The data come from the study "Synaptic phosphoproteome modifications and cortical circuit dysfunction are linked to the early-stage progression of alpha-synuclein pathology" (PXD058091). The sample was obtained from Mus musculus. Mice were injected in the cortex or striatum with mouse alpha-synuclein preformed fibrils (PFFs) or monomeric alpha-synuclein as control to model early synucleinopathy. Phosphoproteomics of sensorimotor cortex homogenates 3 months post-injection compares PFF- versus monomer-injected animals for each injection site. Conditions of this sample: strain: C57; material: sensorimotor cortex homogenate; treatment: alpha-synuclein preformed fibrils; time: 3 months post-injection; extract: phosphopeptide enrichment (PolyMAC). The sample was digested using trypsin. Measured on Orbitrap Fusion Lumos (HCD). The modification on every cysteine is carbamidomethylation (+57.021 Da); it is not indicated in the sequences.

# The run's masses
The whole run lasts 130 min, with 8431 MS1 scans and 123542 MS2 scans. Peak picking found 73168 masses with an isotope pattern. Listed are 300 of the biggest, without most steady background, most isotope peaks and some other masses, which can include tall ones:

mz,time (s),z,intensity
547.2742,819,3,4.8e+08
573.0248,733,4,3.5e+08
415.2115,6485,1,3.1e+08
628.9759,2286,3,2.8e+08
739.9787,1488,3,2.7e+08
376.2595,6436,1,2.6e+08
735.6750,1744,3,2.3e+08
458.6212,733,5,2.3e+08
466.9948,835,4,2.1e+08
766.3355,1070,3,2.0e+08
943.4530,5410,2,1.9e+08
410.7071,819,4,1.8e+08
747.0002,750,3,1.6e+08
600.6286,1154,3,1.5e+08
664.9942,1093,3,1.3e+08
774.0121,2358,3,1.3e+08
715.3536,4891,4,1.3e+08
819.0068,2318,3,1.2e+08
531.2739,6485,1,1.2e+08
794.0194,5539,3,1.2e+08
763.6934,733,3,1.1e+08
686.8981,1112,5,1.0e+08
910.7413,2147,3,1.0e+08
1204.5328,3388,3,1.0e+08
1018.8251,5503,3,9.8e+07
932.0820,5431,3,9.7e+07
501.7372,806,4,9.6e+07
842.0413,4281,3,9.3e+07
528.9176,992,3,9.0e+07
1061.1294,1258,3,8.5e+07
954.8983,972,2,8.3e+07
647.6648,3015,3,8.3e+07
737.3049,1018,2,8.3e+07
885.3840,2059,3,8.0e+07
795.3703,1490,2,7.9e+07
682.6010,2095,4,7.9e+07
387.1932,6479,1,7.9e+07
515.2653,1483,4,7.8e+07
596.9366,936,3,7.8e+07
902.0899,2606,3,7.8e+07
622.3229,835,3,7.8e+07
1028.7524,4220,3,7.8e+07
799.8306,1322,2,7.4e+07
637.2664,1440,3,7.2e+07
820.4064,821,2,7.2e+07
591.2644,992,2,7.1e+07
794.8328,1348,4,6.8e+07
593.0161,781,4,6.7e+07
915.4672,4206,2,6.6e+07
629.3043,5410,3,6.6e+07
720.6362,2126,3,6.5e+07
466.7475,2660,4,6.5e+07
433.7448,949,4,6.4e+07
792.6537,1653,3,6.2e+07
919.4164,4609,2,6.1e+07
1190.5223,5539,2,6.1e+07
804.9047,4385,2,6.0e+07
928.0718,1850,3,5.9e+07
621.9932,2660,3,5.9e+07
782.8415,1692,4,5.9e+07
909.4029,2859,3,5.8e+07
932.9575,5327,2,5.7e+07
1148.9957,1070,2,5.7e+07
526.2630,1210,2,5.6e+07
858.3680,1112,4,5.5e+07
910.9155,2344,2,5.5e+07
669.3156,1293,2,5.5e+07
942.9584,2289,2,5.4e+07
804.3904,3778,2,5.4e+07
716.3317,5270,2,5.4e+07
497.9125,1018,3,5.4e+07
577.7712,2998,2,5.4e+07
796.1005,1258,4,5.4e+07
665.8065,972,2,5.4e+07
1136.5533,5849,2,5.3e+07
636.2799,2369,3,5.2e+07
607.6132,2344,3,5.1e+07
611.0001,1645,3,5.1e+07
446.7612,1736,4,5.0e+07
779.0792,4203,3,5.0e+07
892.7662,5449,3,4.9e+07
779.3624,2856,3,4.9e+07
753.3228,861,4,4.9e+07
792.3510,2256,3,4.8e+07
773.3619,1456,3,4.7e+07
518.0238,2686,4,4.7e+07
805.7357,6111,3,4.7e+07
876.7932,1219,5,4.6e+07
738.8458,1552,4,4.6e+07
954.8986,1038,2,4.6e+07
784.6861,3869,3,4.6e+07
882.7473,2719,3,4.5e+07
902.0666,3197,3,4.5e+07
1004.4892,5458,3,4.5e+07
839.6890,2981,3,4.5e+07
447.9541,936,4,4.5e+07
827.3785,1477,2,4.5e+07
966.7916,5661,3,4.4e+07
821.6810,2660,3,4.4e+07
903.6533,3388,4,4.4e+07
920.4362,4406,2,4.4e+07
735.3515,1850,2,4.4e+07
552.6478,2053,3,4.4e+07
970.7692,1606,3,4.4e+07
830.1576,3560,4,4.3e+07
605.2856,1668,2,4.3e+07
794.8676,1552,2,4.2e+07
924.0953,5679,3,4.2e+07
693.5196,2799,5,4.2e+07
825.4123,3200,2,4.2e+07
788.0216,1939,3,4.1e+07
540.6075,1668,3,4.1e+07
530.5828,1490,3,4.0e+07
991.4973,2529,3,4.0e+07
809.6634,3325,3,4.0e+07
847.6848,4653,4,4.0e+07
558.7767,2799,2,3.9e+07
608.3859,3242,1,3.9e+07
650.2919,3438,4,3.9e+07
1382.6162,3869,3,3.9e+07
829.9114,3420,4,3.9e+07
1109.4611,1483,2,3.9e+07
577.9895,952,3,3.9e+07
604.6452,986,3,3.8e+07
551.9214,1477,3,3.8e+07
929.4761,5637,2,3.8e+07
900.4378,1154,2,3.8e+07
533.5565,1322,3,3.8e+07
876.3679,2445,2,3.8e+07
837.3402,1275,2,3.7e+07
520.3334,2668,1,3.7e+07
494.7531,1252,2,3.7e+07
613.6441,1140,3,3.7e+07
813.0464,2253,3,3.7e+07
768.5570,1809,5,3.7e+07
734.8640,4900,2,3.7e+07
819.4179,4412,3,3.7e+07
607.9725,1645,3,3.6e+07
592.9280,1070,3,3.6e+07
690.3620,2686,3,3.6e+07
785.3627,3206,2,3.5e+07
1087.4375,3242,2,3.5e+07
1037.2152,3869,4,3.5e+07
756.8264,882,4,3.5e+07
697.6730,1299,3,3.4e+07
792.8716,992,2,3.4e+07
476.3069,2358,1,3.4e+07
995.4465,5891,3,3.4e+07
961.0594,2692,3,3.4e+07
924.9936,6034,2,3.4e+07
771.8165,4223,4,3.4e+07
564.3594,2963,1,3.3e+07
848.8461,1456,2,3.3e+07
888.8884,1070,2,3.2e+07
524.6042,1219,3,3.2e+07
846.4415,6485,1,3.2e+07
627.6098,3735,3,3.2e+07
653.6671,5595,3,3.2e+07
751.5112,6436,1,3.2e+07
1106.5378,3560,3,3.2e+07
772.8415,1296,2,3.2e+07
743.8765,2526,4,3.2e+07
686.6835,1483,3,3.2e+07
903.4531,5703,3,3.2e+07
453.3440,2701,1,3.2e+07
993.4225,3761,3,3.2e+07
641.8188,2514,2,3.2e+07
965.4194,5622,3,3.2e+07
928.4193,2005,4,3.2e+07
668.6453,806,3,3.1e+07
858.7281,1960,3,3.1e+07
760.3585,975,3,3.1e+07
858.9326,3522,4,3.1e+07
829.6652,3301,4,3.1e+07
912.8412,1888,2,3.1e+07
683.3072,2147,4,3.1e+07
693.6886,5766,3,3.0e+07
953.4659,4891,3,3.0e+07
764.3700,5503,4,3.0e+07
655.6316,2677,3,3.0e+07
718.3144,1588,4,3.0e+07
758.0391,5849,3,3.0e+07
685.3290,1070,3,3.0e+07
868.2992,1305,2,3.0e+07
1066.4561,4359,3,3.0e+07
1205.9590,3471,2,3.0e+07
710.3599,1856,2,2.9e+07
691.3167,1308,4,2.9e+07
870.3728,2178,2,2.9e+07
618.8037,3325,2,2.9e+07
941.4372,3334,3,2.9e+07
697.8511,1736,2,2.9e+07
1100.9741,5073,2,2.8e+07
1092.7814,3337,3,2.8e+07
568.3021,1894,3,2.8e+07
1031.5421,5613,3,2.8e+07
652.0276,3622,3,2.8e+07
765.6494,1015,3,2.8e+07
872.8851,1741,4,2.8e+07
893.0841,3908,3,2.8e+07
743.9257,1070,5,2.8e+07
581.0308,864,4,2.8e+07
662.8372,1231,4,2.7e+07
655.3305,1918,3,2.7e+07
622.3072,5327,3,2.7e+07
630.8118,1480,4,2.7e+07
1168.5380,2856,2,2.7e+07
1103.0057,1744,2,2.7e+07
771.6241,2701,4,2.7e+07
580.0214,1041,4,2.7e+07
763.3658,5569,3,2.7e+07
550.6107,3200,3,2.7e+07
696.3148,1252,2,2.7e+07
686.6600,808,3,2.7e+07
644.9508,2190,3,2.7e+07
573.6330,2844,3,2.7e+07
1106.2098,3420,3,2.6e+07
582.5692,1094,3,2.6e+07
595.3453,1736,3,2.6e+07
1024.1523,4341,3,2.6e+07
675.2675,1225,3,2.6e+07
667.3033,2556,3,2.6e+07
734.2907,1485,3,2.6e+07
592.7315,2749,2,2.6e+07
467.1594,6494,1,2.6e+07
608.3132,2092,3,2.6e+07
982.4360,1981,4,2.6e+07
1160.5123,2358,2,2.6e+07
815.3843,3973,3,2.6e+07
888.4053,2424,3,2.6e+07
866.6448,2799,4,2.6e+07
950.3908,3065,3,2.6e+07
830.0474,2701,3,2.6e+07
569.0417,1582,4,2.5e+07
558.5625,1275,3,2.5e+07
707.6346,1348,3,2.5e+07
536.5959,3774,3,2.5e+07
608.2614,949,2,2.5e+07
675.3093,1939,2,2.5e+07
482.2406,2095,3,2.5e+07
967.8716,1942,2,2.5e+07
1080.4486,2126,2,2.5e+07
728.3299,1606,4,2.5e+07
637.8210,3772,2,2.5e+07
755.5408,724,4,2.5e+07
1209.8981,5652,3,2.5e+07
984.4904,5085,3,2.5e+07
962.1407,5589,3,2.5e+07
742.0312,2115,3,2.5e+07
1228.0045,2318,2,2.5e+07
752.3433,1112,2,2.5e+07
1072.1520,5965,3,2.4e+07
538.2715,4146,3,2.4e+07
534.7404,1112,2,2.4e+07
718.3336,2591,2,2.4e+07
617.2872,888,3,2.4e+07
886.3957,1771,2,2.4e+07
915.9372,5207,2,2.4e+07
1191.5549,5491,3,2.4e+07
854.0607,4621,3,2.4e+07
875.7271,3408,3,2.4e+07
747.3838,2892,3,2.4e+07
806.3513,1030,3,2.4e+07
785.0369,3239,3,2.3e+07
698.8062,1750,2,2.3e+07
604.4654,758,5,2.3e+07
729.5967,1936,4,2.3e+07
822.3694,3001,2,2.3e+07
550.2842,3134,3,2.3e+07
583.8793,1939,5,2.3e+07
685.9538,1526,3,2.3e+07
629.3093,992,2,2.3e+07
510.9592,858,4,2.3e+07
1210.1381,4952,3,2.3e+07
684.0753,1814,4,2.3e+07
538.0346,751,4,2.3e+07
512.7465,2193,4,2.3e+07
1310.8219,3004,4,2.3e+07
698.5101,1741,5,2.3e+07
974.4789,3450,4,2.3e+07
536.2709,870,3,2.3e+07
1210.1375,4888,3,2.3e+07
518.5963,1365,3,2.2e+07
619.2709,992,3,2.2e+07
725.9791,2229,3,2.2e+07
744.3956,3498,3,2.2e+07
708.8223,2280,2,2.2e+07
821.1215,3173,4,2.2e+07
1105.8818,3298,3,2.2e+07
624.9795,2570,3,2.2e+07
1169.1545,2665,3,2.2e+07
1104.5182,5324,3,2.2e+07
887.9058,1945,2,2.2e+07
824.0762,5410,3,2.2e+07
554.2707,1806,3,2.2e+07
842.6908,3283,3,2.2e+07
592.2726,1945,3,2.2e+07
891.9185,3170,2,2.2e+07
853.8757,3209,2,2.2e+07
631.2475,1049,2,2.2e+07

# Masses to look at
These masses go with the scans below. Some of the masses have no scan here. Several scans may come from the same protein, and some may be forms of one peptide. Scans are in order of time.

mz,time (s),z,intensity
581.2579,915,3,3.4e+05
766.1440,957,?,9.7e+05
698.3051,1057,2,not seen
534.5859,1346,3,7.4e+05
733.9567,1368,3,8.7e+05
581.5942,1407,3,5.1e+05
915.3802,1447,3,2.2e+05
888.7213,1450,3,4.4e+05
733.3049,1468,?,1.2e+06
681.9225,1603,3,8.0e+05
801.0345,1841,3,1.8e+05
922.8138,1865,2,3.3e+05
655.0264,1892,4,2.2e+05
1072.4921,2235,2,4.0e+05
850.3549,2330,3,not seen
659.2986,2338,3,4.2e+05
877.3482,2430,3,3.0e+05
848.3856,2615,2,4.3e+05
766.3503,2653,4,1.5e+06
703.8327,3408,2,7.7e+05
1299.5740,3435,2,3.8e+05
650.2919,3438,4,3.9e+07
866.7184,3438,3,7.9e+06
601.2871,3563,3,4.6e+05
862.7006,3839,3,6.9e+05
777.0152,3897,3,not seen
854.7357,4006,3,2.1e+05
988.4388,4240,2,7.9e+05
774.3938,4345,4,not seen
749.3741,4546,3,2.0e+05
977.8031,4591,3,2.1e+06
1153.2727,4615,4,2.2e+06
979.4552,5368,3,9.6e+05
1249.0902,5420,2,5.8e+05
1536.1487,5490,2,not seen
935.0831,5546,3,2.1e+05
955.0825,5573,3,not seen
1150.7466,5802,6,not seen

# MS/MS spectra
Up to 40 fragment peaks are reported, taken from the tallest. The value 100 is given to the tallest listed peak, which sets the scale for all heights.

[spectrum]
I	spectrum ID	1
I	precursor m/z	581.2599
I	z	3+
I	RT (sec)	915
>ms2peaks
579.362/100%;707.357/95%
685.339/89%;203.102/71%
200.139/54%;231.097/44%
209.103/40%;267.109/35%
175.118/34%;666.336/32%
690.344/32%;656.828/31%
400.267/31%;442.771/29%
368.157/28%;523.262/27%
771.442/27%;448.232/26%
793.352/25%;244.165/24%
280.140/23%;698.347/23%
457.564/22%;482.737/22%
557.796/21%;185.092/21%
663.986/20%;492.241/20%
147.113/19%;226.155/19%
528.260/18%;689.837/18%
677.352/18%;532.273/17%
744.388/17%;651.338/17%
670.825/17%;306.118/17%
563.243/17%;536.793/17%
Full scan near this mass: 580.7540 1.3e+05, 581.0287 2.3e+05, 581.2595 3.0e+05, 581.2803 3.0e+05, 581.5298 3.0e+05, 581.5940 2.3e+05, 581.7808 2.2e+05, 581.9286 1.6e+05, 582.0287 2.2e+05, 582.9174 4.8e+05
Proposed peptide: TETS[Phospho]EDDLGDKAPKR (fairly confident)
Protein: Receptor expression-enhancing protein 2 (Reep2, Q8VCD6)
Fragment assignments: 707.357: y(13)-H3PO4++, 203.102: a(2)+, 231.097: b(2)+, 175.118: y(1)+, 656.828: y(12)-H3PO4++, 400.267: y(3)+, 442.771: y(8)++, 771.442: y(7)+, 557.796: y(10)++

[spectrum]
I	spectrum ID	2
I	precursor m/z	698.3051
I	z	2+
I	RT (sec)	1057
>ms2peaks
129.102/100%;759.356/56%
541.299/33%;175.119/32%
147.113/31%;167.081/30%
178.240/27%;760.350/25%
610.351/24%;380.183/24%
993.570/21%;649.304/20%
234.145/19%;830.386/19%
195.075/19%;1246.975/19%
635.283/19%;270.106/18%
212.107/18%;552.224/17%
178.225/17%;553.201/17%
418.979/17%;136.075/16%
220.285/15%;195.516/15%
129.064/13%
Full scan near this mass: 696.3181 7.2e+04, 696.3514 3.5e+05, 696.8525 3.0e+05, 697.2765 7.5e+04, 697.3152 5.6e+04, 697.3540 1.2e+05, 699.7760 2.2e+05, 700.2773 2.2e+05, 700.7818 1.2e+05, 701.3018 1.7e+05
Proposed peptide: not identified

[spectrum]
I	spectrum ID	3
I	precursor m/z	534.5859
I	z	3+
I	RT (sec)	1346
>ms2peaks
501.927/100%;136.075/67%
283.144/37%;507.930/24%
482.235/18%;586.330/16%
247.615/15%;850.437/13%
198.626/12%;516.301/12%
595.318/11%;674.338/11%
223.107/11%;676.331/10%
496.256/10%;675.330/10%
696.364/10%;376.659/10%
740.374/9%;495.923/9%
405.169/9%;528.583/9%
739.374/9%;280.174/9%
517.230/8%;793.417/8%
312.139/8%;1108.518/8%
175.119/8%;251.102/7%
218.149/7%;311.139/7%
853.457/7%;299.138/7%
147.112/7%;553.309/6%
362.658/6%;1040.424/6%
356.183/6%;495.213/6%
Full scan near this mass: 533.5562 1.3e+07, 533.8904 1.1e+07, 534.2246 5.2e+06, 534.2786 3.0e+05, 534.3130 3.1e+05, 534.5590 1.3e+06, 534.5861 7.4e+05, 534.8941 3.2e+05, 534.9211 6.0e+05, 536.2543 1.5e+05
Proposed peptide: RRT[Phospho]EEGPTLSYGR (confident)
Protein: Matrin-3 (Matr3, Q8K310)
Fragment assignments: 501.927: parent-H3PO4+++, 136.075: Y immonium, 482.235: y(4)+, 247.615: b(3)++, 850.437: y(8)+, 198.626: b(3)-H3PO4++, 595.318: y(5)+, 674.338: y(12)-H3PO4++, 223.107: SY-CO internal, 696.364: y(6)+, 376.659: b(5)++, 405.169: b(6)++, 528.583: parent-H2O+++, 793.417: y(7)+, 312.139: b(4)++, 1108.518: y(10)+, 175.119: y(1)+, 251.102: SY internal, 356.183: b(6)-H3PO4++, 495.213: b(8)-H2O++

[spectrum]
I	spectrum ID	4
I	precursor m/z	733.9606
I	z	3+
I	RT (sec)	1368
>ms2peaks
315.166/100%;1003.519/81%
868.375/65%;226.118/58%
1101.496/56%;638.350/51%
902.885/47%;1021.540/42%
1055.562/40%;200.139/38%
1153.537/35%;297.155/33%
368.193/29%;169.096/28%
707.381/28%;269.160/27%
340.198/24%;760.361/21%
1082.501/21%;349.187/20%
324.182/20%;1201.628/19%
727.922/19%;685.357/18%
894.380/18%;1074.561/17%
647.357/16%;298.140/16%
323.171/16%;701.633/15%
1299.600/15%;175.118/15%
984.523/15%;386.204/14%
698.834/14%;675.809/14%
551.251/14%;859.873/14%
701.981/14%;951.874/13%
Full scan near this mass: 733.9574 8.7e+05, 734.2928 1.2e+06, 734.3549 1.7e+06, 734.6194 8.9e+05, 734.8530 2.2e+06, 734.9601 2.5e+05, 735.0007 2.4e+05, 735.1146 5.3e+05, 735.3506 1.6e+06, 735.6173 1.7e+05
Proposed peptide: AKS[Phospho]PSS[Phospho]DSWTCADASTGRR (doubtful) / AKS[Phospho]PS[Phospho]SDSWTCADASTGRR (doubtful) / AKS[Phospho]PSSDS[Phospho]WTCADASTGRR (doubtful)
Protein: ADP-ribosylation factor GTPase-activating protein 1 (Arfgap1, Q9EPJ9), if the peptide is right
Fragment assignments (best match): 868.375: y(16)-H3PO4++, 200.139: b(2)+, 269.160: b(3)-H3PO4+, 324.182: y(6)++, 647.357: y(6)+, 175.118: y(1)+, 675.809: y(12)-NH3++, 951.874: y(17)-H3PO4++

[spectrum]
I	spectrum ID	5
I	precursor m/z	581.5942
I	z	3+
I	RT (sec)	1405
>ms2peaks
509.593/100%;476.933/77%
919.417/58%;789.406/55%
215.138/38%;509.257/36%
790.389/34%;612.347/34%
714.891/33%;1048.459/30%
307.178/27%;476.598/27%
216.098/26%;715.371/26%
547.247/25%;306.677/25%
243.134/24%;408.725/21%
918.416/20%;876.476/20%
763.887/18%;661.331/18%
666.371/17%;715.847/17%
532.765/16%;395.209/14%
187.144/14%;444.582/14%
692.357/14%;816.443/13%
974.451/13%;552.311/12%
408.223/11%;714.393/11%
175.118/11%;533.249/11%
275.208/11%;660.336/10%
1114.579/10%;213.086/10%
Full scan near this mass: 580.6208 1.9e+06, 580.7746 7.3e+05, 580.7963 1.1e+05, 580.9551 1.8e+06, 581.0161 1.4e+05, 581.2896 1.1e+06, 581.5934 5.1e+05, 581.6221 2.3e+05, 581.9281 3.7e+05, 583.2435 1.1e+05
Proposed peptide: LTSS[Phospho]CPDLPSQSDKK (tentative) / LTS[Phospho]SCPDLPSQSDKK (doubtful)
Protein: Syntaxin-17 (Stx17, Q9D0I4)
Fragment assignments (best match): 789.406: y(7)+, 215.138: b(2)+, 509.257: y(9)++, 395.209: y(7)++, 187.144: a(2)+, 692.357: y(6)+, 275.208: y(2)+, 1114.579: y(10)+

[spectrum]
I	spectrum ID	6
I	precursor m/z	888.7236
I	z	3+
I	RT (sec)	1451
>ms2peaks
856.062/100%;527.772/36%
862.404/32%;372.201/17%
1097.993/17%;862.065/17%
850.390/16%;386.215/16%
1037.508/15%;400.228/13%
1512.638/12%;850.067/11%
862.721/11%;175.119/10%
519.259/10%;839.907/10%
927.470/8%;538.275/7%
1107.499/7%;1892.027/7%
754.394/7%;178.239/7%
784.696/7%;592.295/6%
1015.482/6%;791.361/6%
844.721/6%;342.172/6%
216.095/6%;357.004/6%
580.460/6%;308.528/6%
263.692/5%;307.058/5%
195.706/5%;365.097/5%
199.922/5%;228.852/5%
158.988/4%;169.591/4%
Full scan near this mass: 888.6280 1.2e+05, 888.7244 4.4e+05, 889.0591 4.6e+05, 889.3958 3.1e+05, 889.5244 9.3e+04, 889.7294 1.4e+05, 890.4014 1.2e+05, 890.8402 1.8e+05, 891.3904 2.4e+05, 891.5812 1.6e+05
Proposed peptide: SQRPS[Phospho]LEEESEEEPGEGGTRPGAR (leaning) / SQRPSLEEES[Phospho]EEEPGEGGTRPGAR (doubtful)
Protein: Protein phosphatase 1 regulatory subunit 3E (Ppp1r3e, Q8BRJ4)
Fragment assignments (best match): 856.062: parent-H3PO4+++, 527.772: y(11)++, 372.201: b(3)+, 1097.993: y(21)-H3PO4++, 386.215: y(8)++, 1037.508: y(11)-NH3+, 400.228: y(4)+, 1512.638: b(13)-H3PO4+, 175.119: y(1)+, 519.259: y(11)-NH3++, 538.275: b(5)-H3PO4+, 754.394: y(8)-NH3+, 592.295: y(12)++, 216.095: b(2)+

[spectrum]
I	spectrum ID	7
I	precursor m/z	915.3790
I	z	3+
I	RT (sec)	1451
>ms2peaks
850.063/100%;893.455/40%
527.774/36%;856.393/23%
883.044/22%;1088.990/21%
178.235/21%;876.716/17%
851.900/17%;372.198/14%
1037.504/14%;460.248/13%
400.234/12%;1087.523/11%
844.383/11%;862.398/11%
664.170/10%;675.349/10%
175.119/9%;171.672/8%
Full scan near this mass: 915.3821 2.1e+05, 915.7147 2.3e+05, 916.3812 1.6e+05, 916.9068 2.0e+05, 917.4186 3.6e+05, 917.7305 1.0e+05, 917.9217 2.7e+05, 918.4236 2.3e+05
Proposed peptide: SQRPS[Phospho]LEEES[Phospho]EEEPGEGGTRPGAR (tentative) / S[Phospho]QRPSLEEES[Phospho]EEEPGEGGTRPGAR (doubtful)
Protein: Protein phosphatase 1 regulatory subunit 3E (Ppp1r3e, Q8BRJ4), if the peptide is right
Fragment assignments (best match): 527.774: y(11)++, 372.198: b(3)+, 1037.504: y(11)-NH3+, 400.234: y(4)+, 175.119: y(1)+

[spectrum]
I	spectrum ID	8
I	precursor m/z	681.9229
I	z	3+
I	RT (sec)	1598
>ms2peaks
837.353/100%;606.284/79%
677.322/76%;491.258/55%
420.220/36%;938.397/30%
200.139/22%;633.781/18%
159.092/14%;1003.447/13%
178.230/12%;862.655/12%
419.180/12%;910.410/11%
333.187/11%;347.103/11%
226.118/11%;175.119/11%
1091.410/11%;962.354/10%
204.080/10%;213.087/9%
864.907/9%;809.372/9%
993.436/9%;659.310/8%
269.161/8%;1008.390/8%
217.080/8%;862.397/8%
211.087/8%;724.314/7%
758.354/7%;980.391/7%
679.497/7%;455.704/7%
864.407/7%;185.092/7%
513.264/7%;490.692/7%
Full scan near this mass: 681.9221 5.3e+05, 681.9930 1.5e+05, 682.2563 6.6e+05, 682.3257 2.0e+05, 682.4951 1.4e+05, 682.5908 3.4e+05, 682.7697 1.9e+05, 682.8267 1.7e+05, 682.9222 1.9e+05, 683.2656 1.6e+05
Proposed peptide: AKS[Phospho]PSSDS[Phospho]WTCADASTGR (doubtful) / AKS[Phospho]PSS[Phospho]DSWTCADASTGR (doubtful) / AKS[Phospho]PS[Phospho]SDSWTCADASTGR (doubtful) / AKSPSS[Phospho]DS[Phospho]WTCADASTGR (doubtful)
Protein: ADP-ribosylation factor GTPase-activating protein 1 (Arfgap1, Q9EPJ9)
Fragment assignments (best match): 837.353: y(8)+, 606.284: y(6)+, 677.322: y(7)+, 491.258: y(5)+, 420.220: y(4)+, 938.397: y(9)+, 200.139: b(2)+, 159.092: W immonium, 419.180: y(8)++, 333.187: y(3)+, 347.103: CAD internal, 175.119: y(1)+, 659.310: y(7)-H2O+, 269.161: b(3)-H3PO4+, 1008.390: b(9)-H3PO4+, 185.092: PS internal

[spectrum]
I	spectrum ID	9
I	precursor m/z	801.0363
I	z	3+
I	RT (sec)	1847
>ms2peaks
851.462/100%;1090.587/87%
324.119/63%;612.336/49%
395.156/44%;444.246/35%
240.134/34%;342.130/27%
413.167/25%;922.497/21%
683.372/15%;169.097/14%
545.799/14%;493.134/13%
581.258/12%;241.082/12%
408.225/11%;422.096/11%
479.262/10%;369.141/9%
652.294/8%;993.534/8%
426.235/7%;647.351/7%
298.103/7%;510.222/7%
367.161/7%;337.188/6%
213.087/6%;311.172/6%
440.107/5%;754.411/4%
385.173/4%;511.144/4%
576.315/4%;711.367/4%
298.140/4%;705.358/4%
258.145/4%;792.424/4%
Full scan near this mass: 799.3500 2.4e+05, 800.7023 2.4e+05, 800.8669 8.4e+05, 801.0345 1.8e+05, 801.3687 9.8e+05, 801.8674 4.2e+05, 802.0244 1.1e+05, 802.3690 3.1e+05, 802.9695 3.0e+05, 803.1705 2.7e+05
Proposed peptide: DPDHDPVKT[Phospho]KVS[Phospho]APAADPKPR (fairly confident)
Protein: cAMP-dependent protein kinase catalytic subunit PRKX (Prkx, Q922R0)
Fragment assignments: 851.462: y(8)+, 1090.587: y(11)-H3PO4+, 612.336: y(5)+, 922.497: y(9)+, 683.372: y(6)+, 545.799: y(11)-H3PO4++, 426.235: y(8)++, 213.087: b(2)+, 754.411: y(7)+

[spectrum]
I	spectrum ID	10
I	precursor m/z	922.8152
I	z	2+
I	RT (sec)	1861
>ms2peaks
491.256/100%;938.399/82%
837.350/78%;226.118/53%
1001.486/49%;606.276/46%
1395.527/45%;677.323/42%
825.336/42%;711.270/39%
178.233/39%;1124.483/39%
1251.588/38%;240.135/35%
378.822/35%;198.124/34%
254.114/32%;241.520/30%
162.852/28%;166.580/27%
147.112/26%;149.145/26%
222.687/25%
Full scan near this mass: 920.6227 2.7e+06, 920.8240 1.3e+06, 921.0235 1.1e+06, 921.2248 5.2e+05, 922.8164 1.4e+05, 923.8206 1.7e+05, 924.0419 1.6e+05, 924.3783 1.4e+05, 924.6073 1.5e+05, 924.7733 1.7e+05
Proposed peptide: S[Phospho]PSS[Phospho]DSWTCADASTGR (tentative) / S[Phospho]PSSDS[Phospho]WTCADASTGR (doubtful) / SPS[Phospho]S[Phospho]DSWTCADASTGR (doubtful)
Protein: ADP-ribosylation factor GTPase-activating protein 1 (Arfgap1, Q9EPJ9), if the peptide is right
Fragment assignments (best match): 491.256: y(5)+, 938.399: y(9)+, 837.350: y(8)+, 606.276: y(6)+, 677.323: y(7)+, 1124.483: y(10)+, 254.114: b(3)-H3PO4+

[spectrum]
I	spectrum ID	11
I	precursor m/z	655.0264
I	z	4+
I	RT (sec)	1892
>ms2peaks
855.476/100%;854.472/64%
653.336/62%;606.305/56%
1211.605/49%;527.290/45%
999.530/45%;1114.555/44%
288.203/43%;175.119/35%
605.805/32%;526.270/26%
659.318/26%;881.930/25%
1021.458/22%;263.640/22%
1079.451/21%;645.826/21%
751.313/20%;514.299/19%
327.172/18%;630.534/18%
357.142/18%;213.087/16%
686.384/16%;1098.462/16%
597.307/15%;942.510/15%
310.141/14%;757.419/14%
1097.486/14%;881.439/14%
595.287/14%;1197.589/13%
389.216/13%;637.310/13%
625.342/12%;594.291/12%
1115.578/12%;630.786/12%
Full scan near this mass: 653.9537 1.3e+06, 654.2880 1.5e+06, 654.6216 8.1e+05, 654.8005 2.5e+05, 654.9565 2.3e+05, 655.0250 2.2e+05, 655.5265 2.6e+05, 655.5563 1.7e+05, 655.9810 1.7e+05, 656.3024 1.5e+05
Proposed peptide: TQELRS[Phospho]AKDS[Phospho]DDEEEVVHVDR (tentative) / T[Phospho]QELRSAKDS[Phospho]DDEEEVVHVDR (doubtful) / T[Phospho]QELRS[Phospho]AKDSDDEEEVVHVDR (doubtful)
Protein: Syntaxin-1B (Stx1b, P61264), if the peptide is right
Fragment assignments (best match): 175.119: y(1)+, 526.270: y(4)+, 263.640: y(4)++, 630.534: parent-H3PO4++++, 213.087: b(2)-NH3+, 389.216: y(3)+, 625.342: y(5)+, 630.786: parent-H3PO4++++ 13C

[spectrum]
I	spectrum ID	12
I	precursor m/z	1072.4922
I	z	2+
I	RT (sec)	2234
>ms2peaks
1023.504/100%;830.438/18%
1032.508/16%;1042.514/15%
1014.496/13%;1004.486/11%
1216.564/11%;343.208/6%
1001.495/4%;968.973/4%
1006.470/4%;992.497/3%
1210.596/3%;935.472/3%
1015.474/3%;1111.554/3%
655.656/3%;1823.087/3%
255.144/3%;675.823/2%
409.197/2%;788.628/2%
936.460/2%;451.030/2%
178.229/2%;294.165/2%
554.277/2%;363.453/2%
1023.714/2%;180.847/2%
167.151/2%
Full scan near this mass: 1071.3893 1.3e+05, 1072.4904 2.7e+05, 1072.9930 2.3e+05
Proposed peptide: HRDGGEALVS[Phospho]PDGTVTEAPR (fairly confident)
Protein: Putative adenosylhomocysteinase 3 (Ahcyl2, Q68FL4)
Fragment assignments: 1023.504: parent-H3PO4++, 830.438: y(8)+, 1042.514: y(10)+, 1004.486: b(10)-H3PO4+, 1216.564: b(12)-H3PO4+, 343.208: y(3)+, 1210.596: y(12)-H3PO4+, 935.472: b(9)+, 1111.554: y(11)-H3PO4+, 255.144: y(2)-NH3+, 409.197: b(3)+, 936.460: b(19)-H3PO4++, 294.165: b(2)+

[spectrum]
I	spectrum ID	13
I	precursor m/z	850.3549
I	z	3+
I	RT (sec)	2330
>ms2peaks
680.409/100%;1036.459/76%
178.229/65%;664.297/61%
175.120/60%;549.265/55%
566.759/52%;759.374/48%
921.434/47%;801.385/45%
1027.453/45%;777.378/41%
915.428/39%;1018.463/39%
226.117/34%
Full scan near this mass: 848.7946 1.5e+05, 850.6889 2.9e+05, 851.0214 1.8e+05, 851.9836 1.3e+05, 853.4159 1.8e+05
Proposed peptide: TCEGRLSVDS[Phospho]QEADSGLDSGTER (tentative) / T[Phospho]CEGRLSVDSQEADSGLDSGTER (doubtful)
Protein: Rho guanine nucleotide exchange factor 11 (Arhgef11, Q68FM7)
Fragment assignments (best match): 1036.459: y(10)+, 664.297: y(6)+, 175.120: y(1)+, 549.265: y(5)+, 759.374: y(7)-H2O+, 921.434: y(9)+, 777.378: y(7)+, 1018.463: b(9)+

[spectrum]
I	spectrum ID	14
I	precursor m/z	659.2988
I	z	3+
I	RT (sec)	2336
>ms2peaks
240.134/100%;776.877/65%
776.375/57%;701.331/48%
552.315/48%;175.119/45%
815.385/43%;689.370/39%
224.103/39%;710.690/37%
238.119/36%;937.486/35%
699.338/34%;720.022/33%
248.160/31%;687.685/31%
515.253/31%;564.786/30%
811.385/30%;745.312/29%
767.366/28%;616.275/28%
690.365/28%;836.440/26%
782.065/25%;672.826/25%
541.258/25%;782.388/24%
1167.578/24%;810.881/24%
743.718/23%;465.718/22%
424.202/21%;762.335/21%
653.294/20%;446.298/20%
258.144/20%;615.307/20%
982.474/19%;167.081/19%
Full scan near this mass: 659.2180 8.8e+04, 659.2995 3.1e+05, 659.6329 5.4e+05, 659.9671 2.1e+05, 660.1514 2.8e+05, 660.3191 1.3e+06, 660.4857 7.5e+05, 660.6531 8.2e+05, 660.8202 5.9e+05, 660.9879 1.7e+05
Proposed peptide: EKS[Phospho]PGTETETFHTIYR (confident)
Protein: Transmembrane protein 186 (Tmem186, Q9CR76)
Fragment assignments: 240.134: b(2)-H2O+, 776.877: y(13)++ 13C, 776.375: y(13)++, 552.315: y(4)+, 175.119: y(1)+, 689.370: y(5)+, 937.486: y(7)+, 699.338: y(11)++, 811.385: y(14)-H3PO4++ 13C, 767.366: y(13)-H2O++, 836.440: y(6)+, 1167.578: y(9)+, 810.881: y(14)-H3PO4++, 653.294: parent-H2O+++, 258.144: b(2)+

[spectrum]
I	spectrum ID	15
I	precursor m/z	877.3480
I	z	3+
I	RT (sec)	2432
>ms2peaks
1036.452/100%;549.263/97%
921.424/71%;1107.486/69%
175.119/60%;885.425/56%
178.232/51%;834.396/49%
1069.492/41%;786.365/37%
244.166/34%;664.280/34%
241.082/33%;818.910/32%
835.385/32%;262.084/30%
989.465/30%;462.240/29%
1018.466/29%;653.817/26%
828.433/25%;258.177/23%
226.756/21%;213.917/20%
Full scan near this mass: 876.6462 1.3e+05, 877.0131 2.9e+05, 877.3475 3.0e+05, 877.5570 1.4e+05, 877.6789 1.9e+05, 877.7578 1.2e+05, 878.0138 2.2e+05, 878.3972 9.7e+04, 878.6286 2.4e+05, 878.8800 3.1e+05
Proposed peptide: TCEGRLS[Phospho]VDS[Phospho]QEADSGLDSGTER with an M+1 precursor (leaning) / T[Phospho]CEGRLSVDS[Phospho]QEADSGLDSGTER with an M+1 precursor (doubtful)
Protein: Rho guanine nucleotide exchange factor 11 (Arhgef11, Q68FM7)
Fragment assignments (best match): 1036.452: y(10)+, 549.263: y(5)+, 921.424: y(9)+, 1107.486: y(11)+, 175.119: y(1)+, 885.425: b(8)-H3PO4+, 834.396: y(8)+, 786.365: b(7)-H3PO4+, 664.280: y(6)+, 262.084: b(2)+

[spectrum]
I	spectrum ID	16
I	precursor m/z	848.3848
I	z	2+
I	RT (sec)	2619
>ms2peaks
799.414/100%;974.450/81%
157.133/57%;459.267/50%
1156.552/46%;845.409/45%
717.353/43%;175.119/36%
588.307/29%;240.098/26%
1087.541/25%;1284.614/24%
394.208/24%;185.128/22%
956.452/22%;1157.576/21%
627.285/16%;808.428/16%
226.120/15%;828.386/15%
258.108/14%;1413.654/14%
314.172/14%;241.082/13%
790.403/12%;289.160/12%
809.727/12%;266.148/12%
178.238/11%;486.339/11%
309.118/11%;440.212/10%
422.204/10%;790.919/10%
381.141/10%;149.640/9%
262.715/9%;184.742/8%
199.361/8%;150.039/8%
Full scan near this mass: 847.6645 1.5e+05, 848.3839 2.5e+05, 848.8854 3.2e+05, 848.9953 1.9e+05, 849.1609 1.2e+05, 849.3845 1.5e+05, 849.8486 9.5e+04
Proposed peptide: AIEQS[Phospho]IEQEEGLNR (confident)
Protein: Syntaxin-1B (Stx1b, P61264)
Fragment assignments: 974.450: y(8)+, 157.133: a(2)+, 459.267: y(4)+, 1156.552: y(10)-H3PO4+, 845.409: y(7)+, 717.353: y(6)+, 175.119: y(1)+, 588.307: y(5)+, 240.098: EQ-H2O internal, 1087.541: y(9)+, 1284.614: y(11)-H3PO4+, 185.128: b(2)+, 956.452: y(8)-H2O+, 828.386: y(7)-NH3+, 258.108: EQ internal, 1413.654: y(12)-H3PO4+, 314.172: b(3)+, 289.160: y(2)+

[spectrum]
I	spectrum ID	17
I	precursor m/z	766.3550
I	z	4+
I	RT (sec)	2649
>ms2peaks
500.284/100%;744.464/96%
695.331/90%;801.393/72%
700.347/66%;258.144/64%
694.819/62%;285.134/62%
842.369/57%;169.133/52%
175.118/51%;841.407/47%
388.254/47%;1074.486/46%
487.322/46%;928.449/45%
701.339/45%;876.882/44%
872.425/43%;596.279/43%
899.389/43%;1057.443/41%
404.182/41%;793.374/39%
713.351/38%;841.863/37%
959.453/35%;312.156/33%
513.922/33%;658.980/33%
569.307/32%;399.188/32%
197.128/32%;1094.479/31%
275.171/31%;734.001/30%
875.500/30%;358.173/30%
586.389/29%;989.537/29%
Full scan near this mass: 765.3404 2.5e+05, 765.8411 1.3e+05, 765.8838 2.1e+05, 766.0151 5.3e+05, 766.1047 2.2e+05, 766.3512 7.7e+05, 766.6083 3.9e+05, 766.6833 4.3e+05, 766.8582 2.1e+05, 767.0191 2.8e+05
Proposed peptide: HFHASQCPRPTS[Phospho]PVSTDSNMSAVVIQK with an M+1 precursor (tentative) / HFHAS[Phospho]QCPRPTSPVSTDSNMSAVVIQK with an M+1 precursor (doubtful) / HFHASQCPRPT[Phospho]SPVSTDSNMSAVVIQK with an M+1 precursor (doubtful)
Protein: Roundabout homolog 1 (Robo1, O89026)
Fragment assignments (best match): 744.464: y(7)+, 258.144: y(2)-NH3+, 694.819: b(12)-H3PO4++, 285.134: b(2)+, 842.369: b(14)++ 13C, 388.254: y(3)+, 487.322: y(4)+, 404.182: b(3)-H2O+, 841.863: b(14)++, 275.171: y(2)+, 875.500: y(8)+, 586.389: y(5)+, 989.537: y(9)+

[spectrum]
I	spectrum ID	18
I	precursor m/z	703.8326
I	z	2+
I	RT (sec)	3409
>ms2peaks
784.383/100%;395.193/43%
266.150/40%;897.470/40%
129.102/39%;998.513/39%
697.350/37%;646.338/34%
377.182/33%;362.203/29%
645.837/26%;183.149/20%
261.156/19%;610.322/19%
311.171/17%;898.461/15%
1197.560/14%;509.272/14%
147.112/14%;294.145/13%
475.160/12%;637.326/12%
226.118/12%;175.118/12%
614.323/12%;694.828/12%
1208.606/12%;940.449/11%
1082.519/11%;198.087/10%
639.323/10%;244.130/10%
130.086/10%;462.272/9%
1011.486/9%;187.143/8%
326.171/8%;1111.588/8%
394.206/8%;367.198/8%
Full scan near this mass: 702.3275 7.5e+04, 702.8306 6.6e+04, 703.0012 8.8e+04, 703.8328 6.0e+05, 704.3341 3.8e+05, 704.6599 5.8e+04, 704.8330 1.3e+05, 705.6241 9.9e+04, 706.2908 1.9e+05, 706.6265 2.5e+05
Proposed peptide: QS[Phospho]LTLSSTFTNK (confident)
Protein: High affinity choline transporter 1 (Slc5a7, Q8BGY9)
Fragment assignments: 784.383: y(7)+, 897.470: y(8)+, 129.102: y(1)-H2O+, 998.513: y(9)+, 697.350: y(6)+, 362.203: y(3)+, 261.156: y(2)+, 610.322: y(5)+, 311.171: b(3)-H3PO4+, 509.272: y(4)+, 147.112: y(1)+, 694.828: parent-H2O++, 198.087: b(2)-H3PO4+, 244.130: y(2)-NH3+, 130.086: y(1)-NH3+

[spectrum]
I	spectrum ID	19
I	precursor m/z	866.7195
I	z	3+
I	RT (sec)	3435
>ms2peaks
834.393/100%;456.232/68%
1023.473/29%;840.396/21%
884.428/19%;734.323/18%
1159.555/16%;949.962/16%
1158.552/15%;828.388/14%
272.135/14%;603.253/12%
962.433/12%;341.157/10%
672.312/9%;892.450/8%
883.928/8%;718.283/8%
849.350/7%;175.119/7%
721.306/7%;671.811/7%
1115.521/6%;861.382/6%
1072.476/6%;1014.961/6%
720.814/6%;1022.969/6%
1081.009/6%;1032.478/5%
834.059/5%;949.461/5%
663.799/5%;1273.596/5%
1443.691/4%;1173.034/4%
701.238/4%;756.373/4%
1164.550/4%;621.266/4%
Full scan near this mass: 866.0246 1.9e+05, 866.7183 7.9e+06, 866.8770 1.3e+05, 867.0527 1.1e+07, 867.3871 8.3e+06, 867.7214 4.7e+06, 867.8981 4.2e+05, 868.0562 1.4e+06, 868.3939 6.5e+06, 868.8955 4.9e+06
Proposed peptide: RDS[Phospho]FDDRGPSLNPVLDYDHGSR (fairly confident)
Protein: Matrin-3 (Matr3, Q8K310)
Fragment assignments: 456.232: y(4)+, 734.323: y(6)+, 1159.555: y(10)+ 13C, 1158.552: y(10)+, 272.135: b(2)+, 603.253: b(5)-H3PO4+, 962.433: y(8)+, 341.157: b(3)-H3PO4+, 672.312: b(12)-H3PO4++ 13C, 883.928: b(16)-H3PO4++, 718.283: b(6)-H3PO4+, 849.350: y(7)+, 175.119: y(1)+, 671.811: b(12)-H3PO4++, 1022.969: b(18)-H3PO4++, 834.059: parent-H3PO4+++, 949.461: y(17)++

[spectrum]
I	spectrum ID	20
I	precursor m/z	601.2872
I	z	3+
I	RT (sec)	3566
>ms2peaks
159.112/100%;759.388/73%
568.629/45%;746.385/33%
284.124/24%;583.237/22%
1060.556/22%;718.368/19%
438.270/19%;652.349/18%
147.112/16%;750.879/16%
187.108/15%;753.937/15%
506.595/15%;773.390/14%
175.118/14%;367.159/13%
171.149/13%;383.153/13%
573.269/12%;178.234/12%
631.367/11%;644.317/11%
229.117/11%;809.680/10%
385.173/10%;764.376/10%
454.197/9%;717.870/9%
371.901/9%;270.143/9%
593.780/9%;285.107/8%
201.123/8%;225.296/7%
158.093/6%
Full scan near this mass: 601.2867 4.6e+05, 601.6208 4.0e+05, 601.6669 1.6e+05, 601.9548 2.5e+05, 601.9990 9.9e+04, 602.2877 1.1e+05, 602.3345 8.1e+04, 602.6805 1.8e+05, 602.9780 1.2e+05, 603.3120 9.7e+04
Proposed peptide: SVT[Phospho]MDKWKDIELEK (confident)
Protein: ADP-ribosylation factor GTPase-activating protein 1 (Arfgap1, Q9EPJ9)
Fragment assignments: 159.112: a(2)+, 759.388: y(12)-H3PO4++, 568.629: parent-H3PO4+++, 746.385: y(6)+, 1060.556: y(8)+, 652.349: y(10)++, 147.112: y(1)+, 187.108: b(2)+, 631.367: y(5)+, 229.117: DI internal, 717.870: y(11)++, 270.143: b(3)-H3PO4+, 201.123: DI-CO internal

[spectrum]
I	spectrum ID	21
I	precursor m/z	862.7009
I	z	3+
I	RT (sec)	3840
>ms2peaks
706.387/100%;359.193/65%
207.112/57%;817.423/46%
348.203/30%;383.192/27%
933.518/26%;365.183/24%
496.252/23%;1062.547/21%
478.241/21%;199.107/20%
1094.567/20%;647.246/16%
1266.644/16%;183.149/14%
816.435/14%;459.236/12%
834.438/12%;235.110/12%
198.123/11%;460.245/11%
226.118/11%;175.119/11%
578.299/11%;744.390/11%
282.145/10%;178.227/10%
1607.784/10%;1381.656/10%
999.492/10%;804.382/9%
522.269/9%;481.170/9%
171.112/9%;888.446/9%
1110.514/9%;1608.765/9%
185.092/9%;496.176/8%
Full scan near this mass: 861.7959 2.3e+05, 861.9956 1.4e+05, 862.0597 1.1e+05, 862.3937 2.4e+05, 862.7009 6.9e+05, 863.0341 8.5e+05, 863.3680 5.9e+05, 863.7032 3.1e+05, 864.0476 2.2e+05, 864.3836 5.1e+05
Proposed peptide: YAPTTT[Phospho]PS[Phospho]PEDGFEVQPLHPDK (tentative) / YAPTT[Phospho]TPS[Phospho]PEDGFEVQPLHPDK (doubtful) / YAPTT[Phospho]T[Phospho]PSPEDGFEVQPLHPDK (doubtful) / YAPT[Phospho]TTPS[Phospho]PEDGFEVQPLHPDK (doubtful)
Protein: Sodium- and chloride-dependent glycine transporter 1 (Slc6a9, P28571), if the peptide is right
Fragment assignments (best match): 706.387: y(6)+, 359.193: y(3)+, 207.112: a(2)+, 817.423: y(7)-NH3+, 348.203: PLH internal, 933.518: y(8)+, 496.252: y(4)+, 1062.547: y(9)+, 478.241: y(4)-H2O+, 199.107: PT internal, 1266.644: y(11)+, 816.435: y(7)-H2O+, 834.438: y(7)+, 235.110: b(2)+, 198.123: QP-CO internal, 226.118: QP internal, 1607.784: y(14)+, 1381.656: y(12)+, 804.382: y(14)++, 481.170: PTTT[Phospho] internal, 171.112: PT-CO internal

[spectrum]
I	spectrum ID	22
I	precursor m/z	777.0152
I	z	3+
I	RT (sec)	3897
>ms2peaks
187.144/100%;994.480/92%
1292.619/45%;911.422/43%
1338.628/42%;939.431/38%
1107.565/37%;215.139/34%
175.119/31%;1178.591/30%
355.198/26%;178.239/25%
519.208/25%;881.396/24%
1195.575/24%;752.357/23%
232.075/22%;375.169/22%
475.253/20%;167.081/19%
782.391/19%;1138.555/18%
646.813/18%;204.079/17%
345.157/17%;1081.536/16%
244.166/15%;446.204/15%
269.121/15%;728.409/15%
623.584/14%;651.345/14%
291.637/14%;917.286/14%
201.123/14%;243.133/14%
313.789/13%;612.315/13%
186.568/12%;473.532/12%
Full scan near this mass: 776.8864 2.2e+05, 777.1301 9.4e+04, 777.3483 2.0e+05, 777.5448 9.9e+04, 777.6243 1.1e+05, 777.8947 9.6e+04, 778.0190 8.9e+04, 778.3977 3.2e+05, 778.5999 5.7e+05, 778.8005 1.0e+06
Proposed peptide: RKDS[Phospho]NGPSDPGGGIEMSEFIR (tentative) / RKDSNGPS[Phospho]DPGGGIEMSEFIR (tentative)
Protein: Pecanex-like protein 1 (Pcnx1, Q9QYC1)
Fragment assignments (best match): 1292.619: y(12)+, 911.422: y(7)+, 939.431: b(9)-H3PO4+, 175.119: y(1)+, 519.208: b(9)++, 1195.575: y(11)+, 782.391: y(6)+, 1138.555: y(10)+, 646.813: y(12)++, 1081.536: y(9)+, 651.345: y(5)+

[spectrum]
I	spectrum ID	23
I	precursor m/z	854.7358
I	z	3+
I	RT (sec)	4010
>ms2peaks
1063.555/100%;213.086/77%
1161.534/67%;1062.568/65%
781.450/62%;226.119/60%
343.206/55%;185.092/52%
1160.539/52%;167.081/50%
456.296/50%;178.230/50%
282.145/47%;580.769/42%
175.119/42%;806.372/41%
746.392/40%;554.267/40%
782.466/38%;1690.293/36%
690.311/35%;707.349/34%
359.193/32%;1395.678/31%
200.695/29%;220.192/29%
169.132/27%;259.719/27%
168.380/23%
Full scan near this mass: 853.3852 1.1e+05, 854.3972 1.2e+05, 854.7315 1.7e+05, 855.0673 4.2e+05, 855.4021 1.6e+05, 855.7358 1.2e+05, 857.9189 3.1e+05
Proposed peptide: [Acetyl]-AAGPQSSGAAVSAAAYPDS[Phospho]PVELPAR (fairly confident)
Protein: Transmembrane protein 42 (Tmem42, Q9CR22)
Fragment assignments: 1161.534: y(10)+ 13C, 1062.568: y(10)-H3PO4+, 781.450: y(7)+, 226.119: AGP internal, 343.206: y(3)+, 185.092: b(2)+, 1160.539: y(10)+, 167.081: b(2)-H2O+, 456.296: y(4)+, 580.769: y(10)++, 175.119: y(1)+, 554.267: b(6)+

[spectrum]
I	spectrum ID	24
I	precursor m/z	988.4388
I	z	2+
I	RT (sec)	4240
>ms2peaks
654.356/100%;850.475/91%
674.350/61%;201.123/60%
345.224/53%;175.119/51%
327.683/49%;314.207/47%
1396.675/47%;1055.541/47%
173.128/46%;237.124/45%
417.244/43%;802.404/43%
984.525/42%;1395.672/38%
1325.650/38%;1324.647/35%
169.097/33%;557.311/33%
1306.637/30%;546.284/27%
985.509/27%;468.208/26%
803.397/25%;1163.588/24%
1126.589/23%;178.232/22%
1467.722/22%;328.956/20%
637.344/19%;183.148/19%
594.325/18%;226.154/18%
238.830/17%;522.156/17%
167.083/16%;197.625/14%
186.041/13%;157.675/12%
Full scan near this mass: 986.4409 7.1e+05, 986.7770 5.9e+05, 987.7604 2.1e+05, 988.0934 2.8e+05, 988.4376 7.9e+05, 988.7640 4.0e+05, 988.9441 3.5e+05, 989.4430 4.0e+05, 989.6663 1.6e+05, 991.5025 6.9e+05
Proposed peptide: SLLAAES[Phospho]AAS[Phospho]LQGAELER (confident)
Protein: Proton myo-inositol cotransporter (Slc2a13, Q3UHK1)
Fragment assignments: 674.350: y(6)+, 201.123: b(2)+, 175.119: y(1)+, 314.207: b(3)+, 1055.541: y(10)-H3PO4+, 173.128: a(2)+, 417.244: y(3)+, 802.404: y(7)+, 546.284: y(4)+, 1126.589: y(11)-H3PO4+

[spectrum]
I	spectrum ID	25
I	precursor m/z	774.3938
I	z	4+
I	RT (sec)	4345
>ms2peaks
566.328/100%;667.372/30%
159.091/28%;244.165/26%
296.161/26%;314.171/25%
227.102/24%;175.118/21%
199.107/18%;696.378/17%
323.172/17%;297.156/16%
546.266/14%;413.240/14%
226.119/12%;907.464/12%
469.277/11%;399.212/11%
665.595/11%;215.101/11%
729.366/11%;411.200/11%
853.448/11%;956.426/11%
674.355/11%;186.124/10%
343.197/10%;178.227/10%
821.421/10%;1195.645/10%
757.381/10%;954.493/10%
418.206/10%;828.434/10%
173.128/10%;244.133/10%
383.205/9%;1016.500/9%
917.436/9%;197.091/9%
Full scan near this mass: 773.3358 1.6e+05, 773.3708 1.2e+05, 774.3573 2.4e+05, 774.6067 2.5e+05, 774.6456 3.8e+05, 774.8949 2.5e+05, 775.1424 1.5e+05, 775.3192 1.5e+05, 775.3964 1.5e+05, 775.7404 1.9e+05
Proposed peptide: DKVATLAEGKEWSLESSPAQNWTPPQPK (fairly confident)
Protein: ADP-ribosylation factor GTPase-activating protein 1 (Arfgap1, Q9EPJ9)
Fragment assignments: 566.328: y(5)+, 667.372: y(6)+, 159.091: W immonium, 244.165: y(2)+, 296.161: TPP internal, 314.171: LAE internal, 227.102: b(2)-NH3+, 199.107: b(4)-NH3++, 323.172: PPQ internal, 297.156: PAQ internal, 226.119: b(2)-H2O+, 907.464: b(17)-H2O++, 469.277: y(4)+, 411.200: PAQN internal, 853.448: y(7)+, 186.124: GK internal, 343.197: b(3)+, 828.434: b(8)+, 244.133: b(2)+

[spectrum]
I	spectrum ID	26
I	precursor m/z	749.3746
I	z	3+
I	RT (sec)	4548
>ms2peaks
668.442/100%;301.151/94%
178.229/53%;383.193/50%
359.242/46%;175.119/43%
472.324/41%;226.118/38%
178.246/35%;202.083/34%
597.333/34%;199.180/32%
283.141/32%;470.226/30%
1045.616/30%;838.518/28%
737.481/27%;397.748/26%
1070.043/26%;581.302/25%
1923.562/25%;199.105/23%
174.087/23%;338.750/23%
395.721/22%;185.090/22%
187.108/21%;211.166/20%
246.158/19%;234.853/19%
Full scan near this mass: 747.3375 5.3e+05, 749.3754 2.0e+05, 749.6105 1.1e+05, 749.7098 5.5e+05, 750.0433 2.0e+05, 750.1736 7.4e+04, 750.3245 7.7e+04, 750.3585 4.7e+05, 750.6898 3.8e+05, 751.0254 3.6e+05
Proposed peptide: NSVLSDPGLDSPQTS[Phospho]PVILAR (fairly confident)
Protein: Rho guanine nucleotide exchange factor 11 (Arhgef11, Q68FM7)
Fragment assignments: 668.442: y(6)+, 301.151: b(3)+, 383.193: DPGL internal, 359.242: y(3)+, 175.119: y(1)+, 472.324: y(4)+, 226.118: PQ internal, 202.083: b(2)+, 283.141: b(3)-H2O+, 470.226: PGLDS internal, 838.518: y(8)-H3PO4+, 737.481: y(7)-H3PO4+, 581.302: y(10)++, 174.087: a(2)+, 185.090: SP internal, 187.108: SV internal, 246.158: y(2)+

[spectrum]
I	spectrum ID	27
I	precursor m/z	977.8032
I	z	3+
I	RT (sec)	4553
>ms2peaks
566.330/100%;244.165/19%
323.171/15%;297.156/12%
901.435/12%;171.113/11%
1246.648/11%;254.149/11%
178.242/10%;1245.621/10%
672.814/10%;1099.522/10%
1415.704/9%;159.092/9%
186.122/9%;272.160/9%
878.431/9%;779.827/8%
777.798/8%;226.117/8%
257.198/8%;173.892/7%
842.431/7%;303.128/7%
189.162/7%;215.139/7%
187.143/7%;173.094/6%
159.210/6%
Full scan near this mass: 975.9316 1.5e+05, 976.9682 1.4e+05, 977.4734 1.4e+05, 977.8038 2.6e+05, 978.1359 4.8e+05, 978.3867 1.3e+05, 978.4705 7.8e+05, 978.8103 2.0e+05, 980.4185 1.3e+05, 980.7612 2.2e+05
Proposed peptide: VATLAEGKEWSLESSPAQNWT[Phospho]PPQPK (doubtful) / VATLAEGKEWSLESS[Phospho]PAQNWTPPQPK (doubtful) / VATLAEGKEWSLES[Phospho]SPAQNWTPPQPK (doubtful)
Protein: ADP-ribosylation factor GTPase-activating protein 1 (Arfgap1, Q9EPJ9), if the peptide is right
Fragment assignments (best match): 566.330: y(5)+, 244.165: y(2)+, 323.171: PPQ internal, 297.156: PAQ internal, 171.113: b(2)+, 254.149: b(3)-H2O+, 1245.621: y(11)-H3PO4+, 159.092: W immonium, 186.122: GK internal, 272.160: b(3)+, 226.117: PQ internal, 215.139: TL internal, 187.143: TL-CO internal, 173.094: AT internal

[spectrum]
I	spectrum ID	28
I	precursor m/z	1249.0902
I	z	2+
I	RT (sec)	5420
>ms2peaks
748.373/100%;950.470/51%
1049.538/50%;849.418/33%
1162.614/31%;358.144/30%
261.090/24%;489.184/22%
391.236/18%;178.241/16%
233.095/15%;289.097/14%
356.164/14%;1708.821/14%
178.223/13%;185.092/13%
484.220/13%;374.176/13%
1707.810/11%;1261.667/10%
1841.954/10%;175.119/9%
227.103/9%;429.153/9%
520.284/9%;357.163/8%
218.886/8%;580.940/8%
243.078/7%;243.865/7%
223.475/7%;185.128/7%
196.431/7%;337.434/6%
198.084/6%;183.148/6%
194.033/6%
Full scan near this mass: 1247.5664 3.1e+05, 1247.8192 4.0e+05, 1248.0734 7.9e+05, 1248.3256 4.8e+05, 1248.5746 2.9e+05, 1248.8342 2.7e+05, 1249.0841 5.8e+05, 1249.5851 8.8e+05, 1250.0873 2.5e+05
Proposed peptide: EMLAGCGAGTCQVIVTTPMEMLK (fairly confident)
Protein: Mitochondrial glutamate carrier 1 (Slc25a22, Q9D6M3)
Fragment assignments: 748.373: y(6)+, 950.470: y(8)+, 1049.538: y(9)+, 849.418: y(7)+, 1162.614: y(10)+, 358.144: PME internal, 261.090: b(2)+, 489.184: PMEM internal, 391.236: y(3)+, 233.095: a(2)+, 289.097: CQ internal, 356.164: b(3)-H2O+, 484.220: b(5)-H2O+, 374.176: b(3)+, 1261.667: y(11)+, 520.284: y(4)+, 243.078: b(2)-H2O+, 185.128: LA internal

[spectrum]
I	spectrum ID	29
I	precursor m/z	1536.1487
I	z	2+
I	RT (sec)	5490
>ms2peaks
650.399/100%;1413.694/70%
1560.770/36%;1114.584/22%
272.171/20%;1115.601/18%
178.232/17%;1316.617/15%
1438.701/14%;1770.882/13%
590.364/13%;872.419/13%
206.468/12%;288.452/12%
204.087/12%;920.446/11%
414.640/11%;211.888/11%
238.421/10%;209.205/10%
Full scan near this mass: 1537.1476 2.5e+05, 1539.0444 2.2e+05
Proposed peptide: KTS[Phospho]FDQDS[Phospho]DVDIFPSDFTSEPPALPR (doubtful) / KT[Phospho]SFDQDS[Phospho]DVDIFPSDFTSEPPALPR (doubtful) / KT[Phospho]S[Phospho]FDQDSDVDIFPSDFTSEPPALPR (doubtful)
Protein: DNA topoisomerase 2-beta (Top2b, Q64511), if the peptide is right
Fragment assignments (best match): 650.399: y(6)+, 1413.694: y(13)+, 1560.770: y(14)+, 1114.584: y(10)+, 272.171: y(2)+, 1770.882: y(16)-H2O+

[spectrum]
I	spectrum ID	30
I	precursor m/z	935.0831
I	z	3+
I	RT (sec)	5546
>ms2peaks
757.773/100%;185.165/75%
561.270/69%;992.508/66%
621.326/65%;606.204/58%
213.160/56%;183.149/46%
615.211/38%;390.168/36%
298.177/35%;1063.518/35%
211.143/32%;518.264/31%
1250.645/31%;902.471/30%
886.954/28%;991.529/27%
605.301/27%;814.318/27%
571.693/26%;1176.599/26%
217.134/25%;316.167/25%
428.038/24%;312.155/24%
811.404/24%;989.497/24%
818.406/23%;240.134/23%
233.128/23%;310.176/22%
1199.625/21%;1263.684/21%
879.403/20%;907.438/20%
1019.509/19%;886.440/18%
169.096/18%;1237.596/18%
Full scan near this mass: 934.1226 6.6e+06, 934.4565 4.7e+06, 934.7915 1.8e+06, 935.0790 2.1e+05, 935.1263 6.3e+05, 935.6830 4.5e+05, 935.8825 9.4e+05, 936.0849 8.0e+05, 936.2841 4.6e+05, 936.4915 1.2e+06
Proposed peptide: unidentified

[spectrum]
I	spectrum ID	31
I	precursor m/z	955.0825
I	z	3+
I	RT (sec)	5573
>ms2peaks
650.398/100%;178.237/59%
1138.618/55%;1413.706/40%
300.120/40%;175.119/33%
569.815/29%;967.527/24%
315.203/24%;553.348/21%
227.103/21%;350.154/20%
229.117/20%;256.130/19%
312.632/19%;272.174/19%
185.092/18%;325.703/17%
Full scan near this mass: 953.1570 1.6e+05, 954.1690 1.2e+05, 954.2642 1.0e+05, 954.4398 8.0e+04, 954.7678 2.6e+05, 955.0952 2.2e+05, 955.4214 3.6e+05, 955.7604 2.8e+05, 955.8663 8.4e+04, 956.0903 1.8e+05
Proposed peptide: TS[Phospho]FDQDSDVDIFPSDFTSEPPALPR (doubtful) / TSFDQDS[Phospho]DVDIFPSDFTSEPPALPR (doubtful) / T[Phospho]SFDQDSDVDIFPSDFTSEPPALPR (doubtful)
Protein: DNA topoisomerase 2-beta (Top2b, Q64511)
Fragment assignments (best match): 650.398: y(6)+, 1413.706: y(13)+, 300.120: PSD internal, 175.119: y(1)+, 967.527: y(9)+, 553.348: y(5)+, 227.103: EP internal, 229.117: DI internal, 272.174: y(2)+, 185.092: PS internal, 325.703: y(6)++

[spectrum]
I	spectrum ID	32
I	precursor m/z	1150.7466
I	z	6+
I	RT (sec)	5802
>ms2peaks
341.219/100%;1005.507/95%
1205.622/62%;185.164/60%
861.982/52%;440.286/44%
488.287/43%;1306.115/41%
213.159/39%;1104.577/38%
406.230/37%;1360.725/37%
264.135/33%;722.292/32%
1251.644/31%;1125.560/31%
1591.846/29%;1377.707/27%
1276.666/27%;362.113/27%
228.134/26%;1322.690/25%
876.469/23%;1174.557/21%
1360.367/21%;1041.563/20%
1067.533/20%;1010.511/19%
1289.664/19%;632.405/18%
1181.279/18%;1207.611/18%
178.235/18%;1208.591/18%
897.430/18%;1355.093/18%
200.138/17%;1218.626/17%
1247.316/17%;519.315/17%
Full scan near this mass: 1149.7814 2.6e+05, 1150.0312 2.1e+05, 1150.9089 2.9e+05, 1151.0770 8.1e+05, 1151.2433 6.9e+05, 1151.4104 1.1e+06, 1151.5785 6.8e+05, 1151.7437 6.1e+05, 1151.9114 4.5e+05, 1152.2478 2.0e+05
Proposed peptide: none found

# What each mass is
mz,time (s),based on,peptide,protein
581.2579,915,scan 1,TETS[Phospho]EDDLGDKAPKR,Reep2
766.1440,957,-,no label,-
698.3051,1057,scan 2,no label,-
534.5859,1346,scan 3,RRT[Phospho]EEGPTLSYGR,Matr3
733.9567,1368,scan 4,AKS[Phospho]PSS[Phospho]DSWTCADASTGRR (only a guess),"Arfgap1, if the peptide is right"
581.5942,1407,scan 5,LTSS[Phospho]CPDLPSQSDKK (site uncertain),Stx17
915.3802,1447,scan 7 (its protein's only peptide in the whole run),SQRPS[Phospho]LEEES[Phospho]EEEPGEGGTRPGAR (only a guess),"Ppp1r3e, if the peptide is right (rests on one peptide)"
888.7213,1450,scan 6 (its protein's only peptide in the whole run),SQRPS[Phospho]LEEESEEEPGEGGTRPGAR (site uncertain),Ppp1r3e (rests on one peptide)
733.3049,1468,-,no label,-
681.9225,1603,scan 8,AKS[Phospho]PSSDS[Phospho]WTCADASTGR (site uncertain),Arfgap1
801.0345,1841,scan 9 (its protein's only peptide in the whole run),DPDHDPVKT[Phospho]KVS[Phospho]APAADPKPR,Prkx (rests on one peptide)
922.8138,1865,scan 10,S[Phospho]PSS[Phospho]DSWTCADASTGR (uncertain),"Arfgap1, if the peptide is right"
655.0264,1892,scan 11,TQELRS[Phospho]AKDS[Phospho]DDEEEVVHVDR (only a guess),"Stx1b, if the peptide is right"
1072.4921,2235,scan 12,HRDGGEALVS[Phospho]PDGTVTEAPR,Ahcyl2
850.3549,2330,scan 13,TCEGRLSVDS[Phospho]QEADSGLDSGTER (site uncertain),Arhgef11
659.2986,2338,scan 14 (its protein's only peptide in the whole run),EKS[Phospho]PGTETETFHTIYR,Tmem186 (rests on one peptide)
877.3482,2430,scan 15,TCEGRLS[Phospho]VDS[Phospho]QEADSGLDSGTER with an M+1 precursor (site uncertain),Arhgef11
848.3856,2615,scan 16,AIEQS[Phospho]IEQEEGLNR,Stx1b
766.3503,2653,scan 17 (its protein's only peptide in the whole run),HFHASQCPRPTS[Phospho]PVSTDSNMSAVVIQK with an M+1 precursor (site uncertain),Robo1 (rests on one peptide)
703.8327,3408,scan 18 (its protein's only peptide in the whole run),QS[Phospho]LTLSSTFTNK,Slc5a7 (rests on one peptide)
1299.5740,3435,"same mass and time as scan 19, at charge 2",RDS[Phospho]FDDRGPSLNPVLDYDHGSR,Matr3
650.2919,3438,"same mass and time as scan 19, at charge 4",RDS[Phospho]FDDRGPSLNPVLDYDHGSR,Matr3
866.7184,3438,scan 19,RDS[Phospho]FDDRGPSLNPVLDYDHGSR,Matr3
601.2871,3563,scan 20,SVT[Phospho]MDKWKDIELEK,Arfgap1
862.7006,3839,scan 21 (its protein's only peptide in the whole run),YAPTTT[Phospho]PS[Phospho]PEDGFEVQPLHPDK (only a guess),"Slc6a9, if the peptide is right (rests on one peptide)"
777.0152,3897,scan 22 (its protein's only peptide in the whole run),RKDS[Phospho]NGPSDPGGGIEMSEFIR (site uncertain),Pcnx1 (rests on one peptide)
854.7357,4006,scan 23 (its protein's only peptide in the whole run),[Acetyl]-AAGPQSSGAAVSAAAYPDS[Phospho]PVELPAR,Tmem42 (rests on one peptide)
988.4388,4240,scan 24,SLLAAES[Phospho]AAS[Phospho]LQGAELER,Slc2a13
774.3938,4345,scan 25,DKVATLAEGKEWSLESSPAQNWTPPQPK,Arfgap1
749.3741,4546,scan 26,NSVLSDPGLDSPQTS[Phospho]PVILAR,Arhgef11
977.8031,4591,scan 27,VATLAEGKEWSLESSPAQNWT[Phospho]PPQPK (only a guess),"Arfgap1, if the peptide is right"
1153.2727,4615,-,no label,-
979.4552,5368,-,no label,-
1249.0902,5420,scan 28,EMLAGCGAGTCQVIVTTPMEMLK,Slc25a22
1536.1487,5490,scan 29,KTS[Phospho]FDQDS[Phospho]DVDIFPSDFTSEPPALPR (only a guess),"Top2b, if the peptide is right"
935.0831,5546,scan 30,no label,-
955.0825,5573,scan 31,TS[Phospho]FDQDSDVDIFPSDFTSEPPALPR (site uncertain),Top2b
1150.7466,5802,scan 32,no label,-

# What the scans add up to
- Scans 3 and 19: 2 peptides of Matrin-3 (Matr3, Q8K310). These scans cover residues 148-160 and 186-207 of its 846 residues.
- Scans 8, 20 and 25: 3 peptides of ADP-ribosylation factor GTPase-activating protein 1 (Arfgap1, Q9EPJ9). These scans cover residues 61-74, 113-140 and 340-357 of its 414 residues. Scans 4, 10 and 27 may belong here too.
- Scans 13, 15 and 26: 2 peptides of Rho guanine nucleotide exchange factor 11 (Arhgef11, Q68FM7). These scans cover residues 247-269 and 281-301 of its 1552 residues.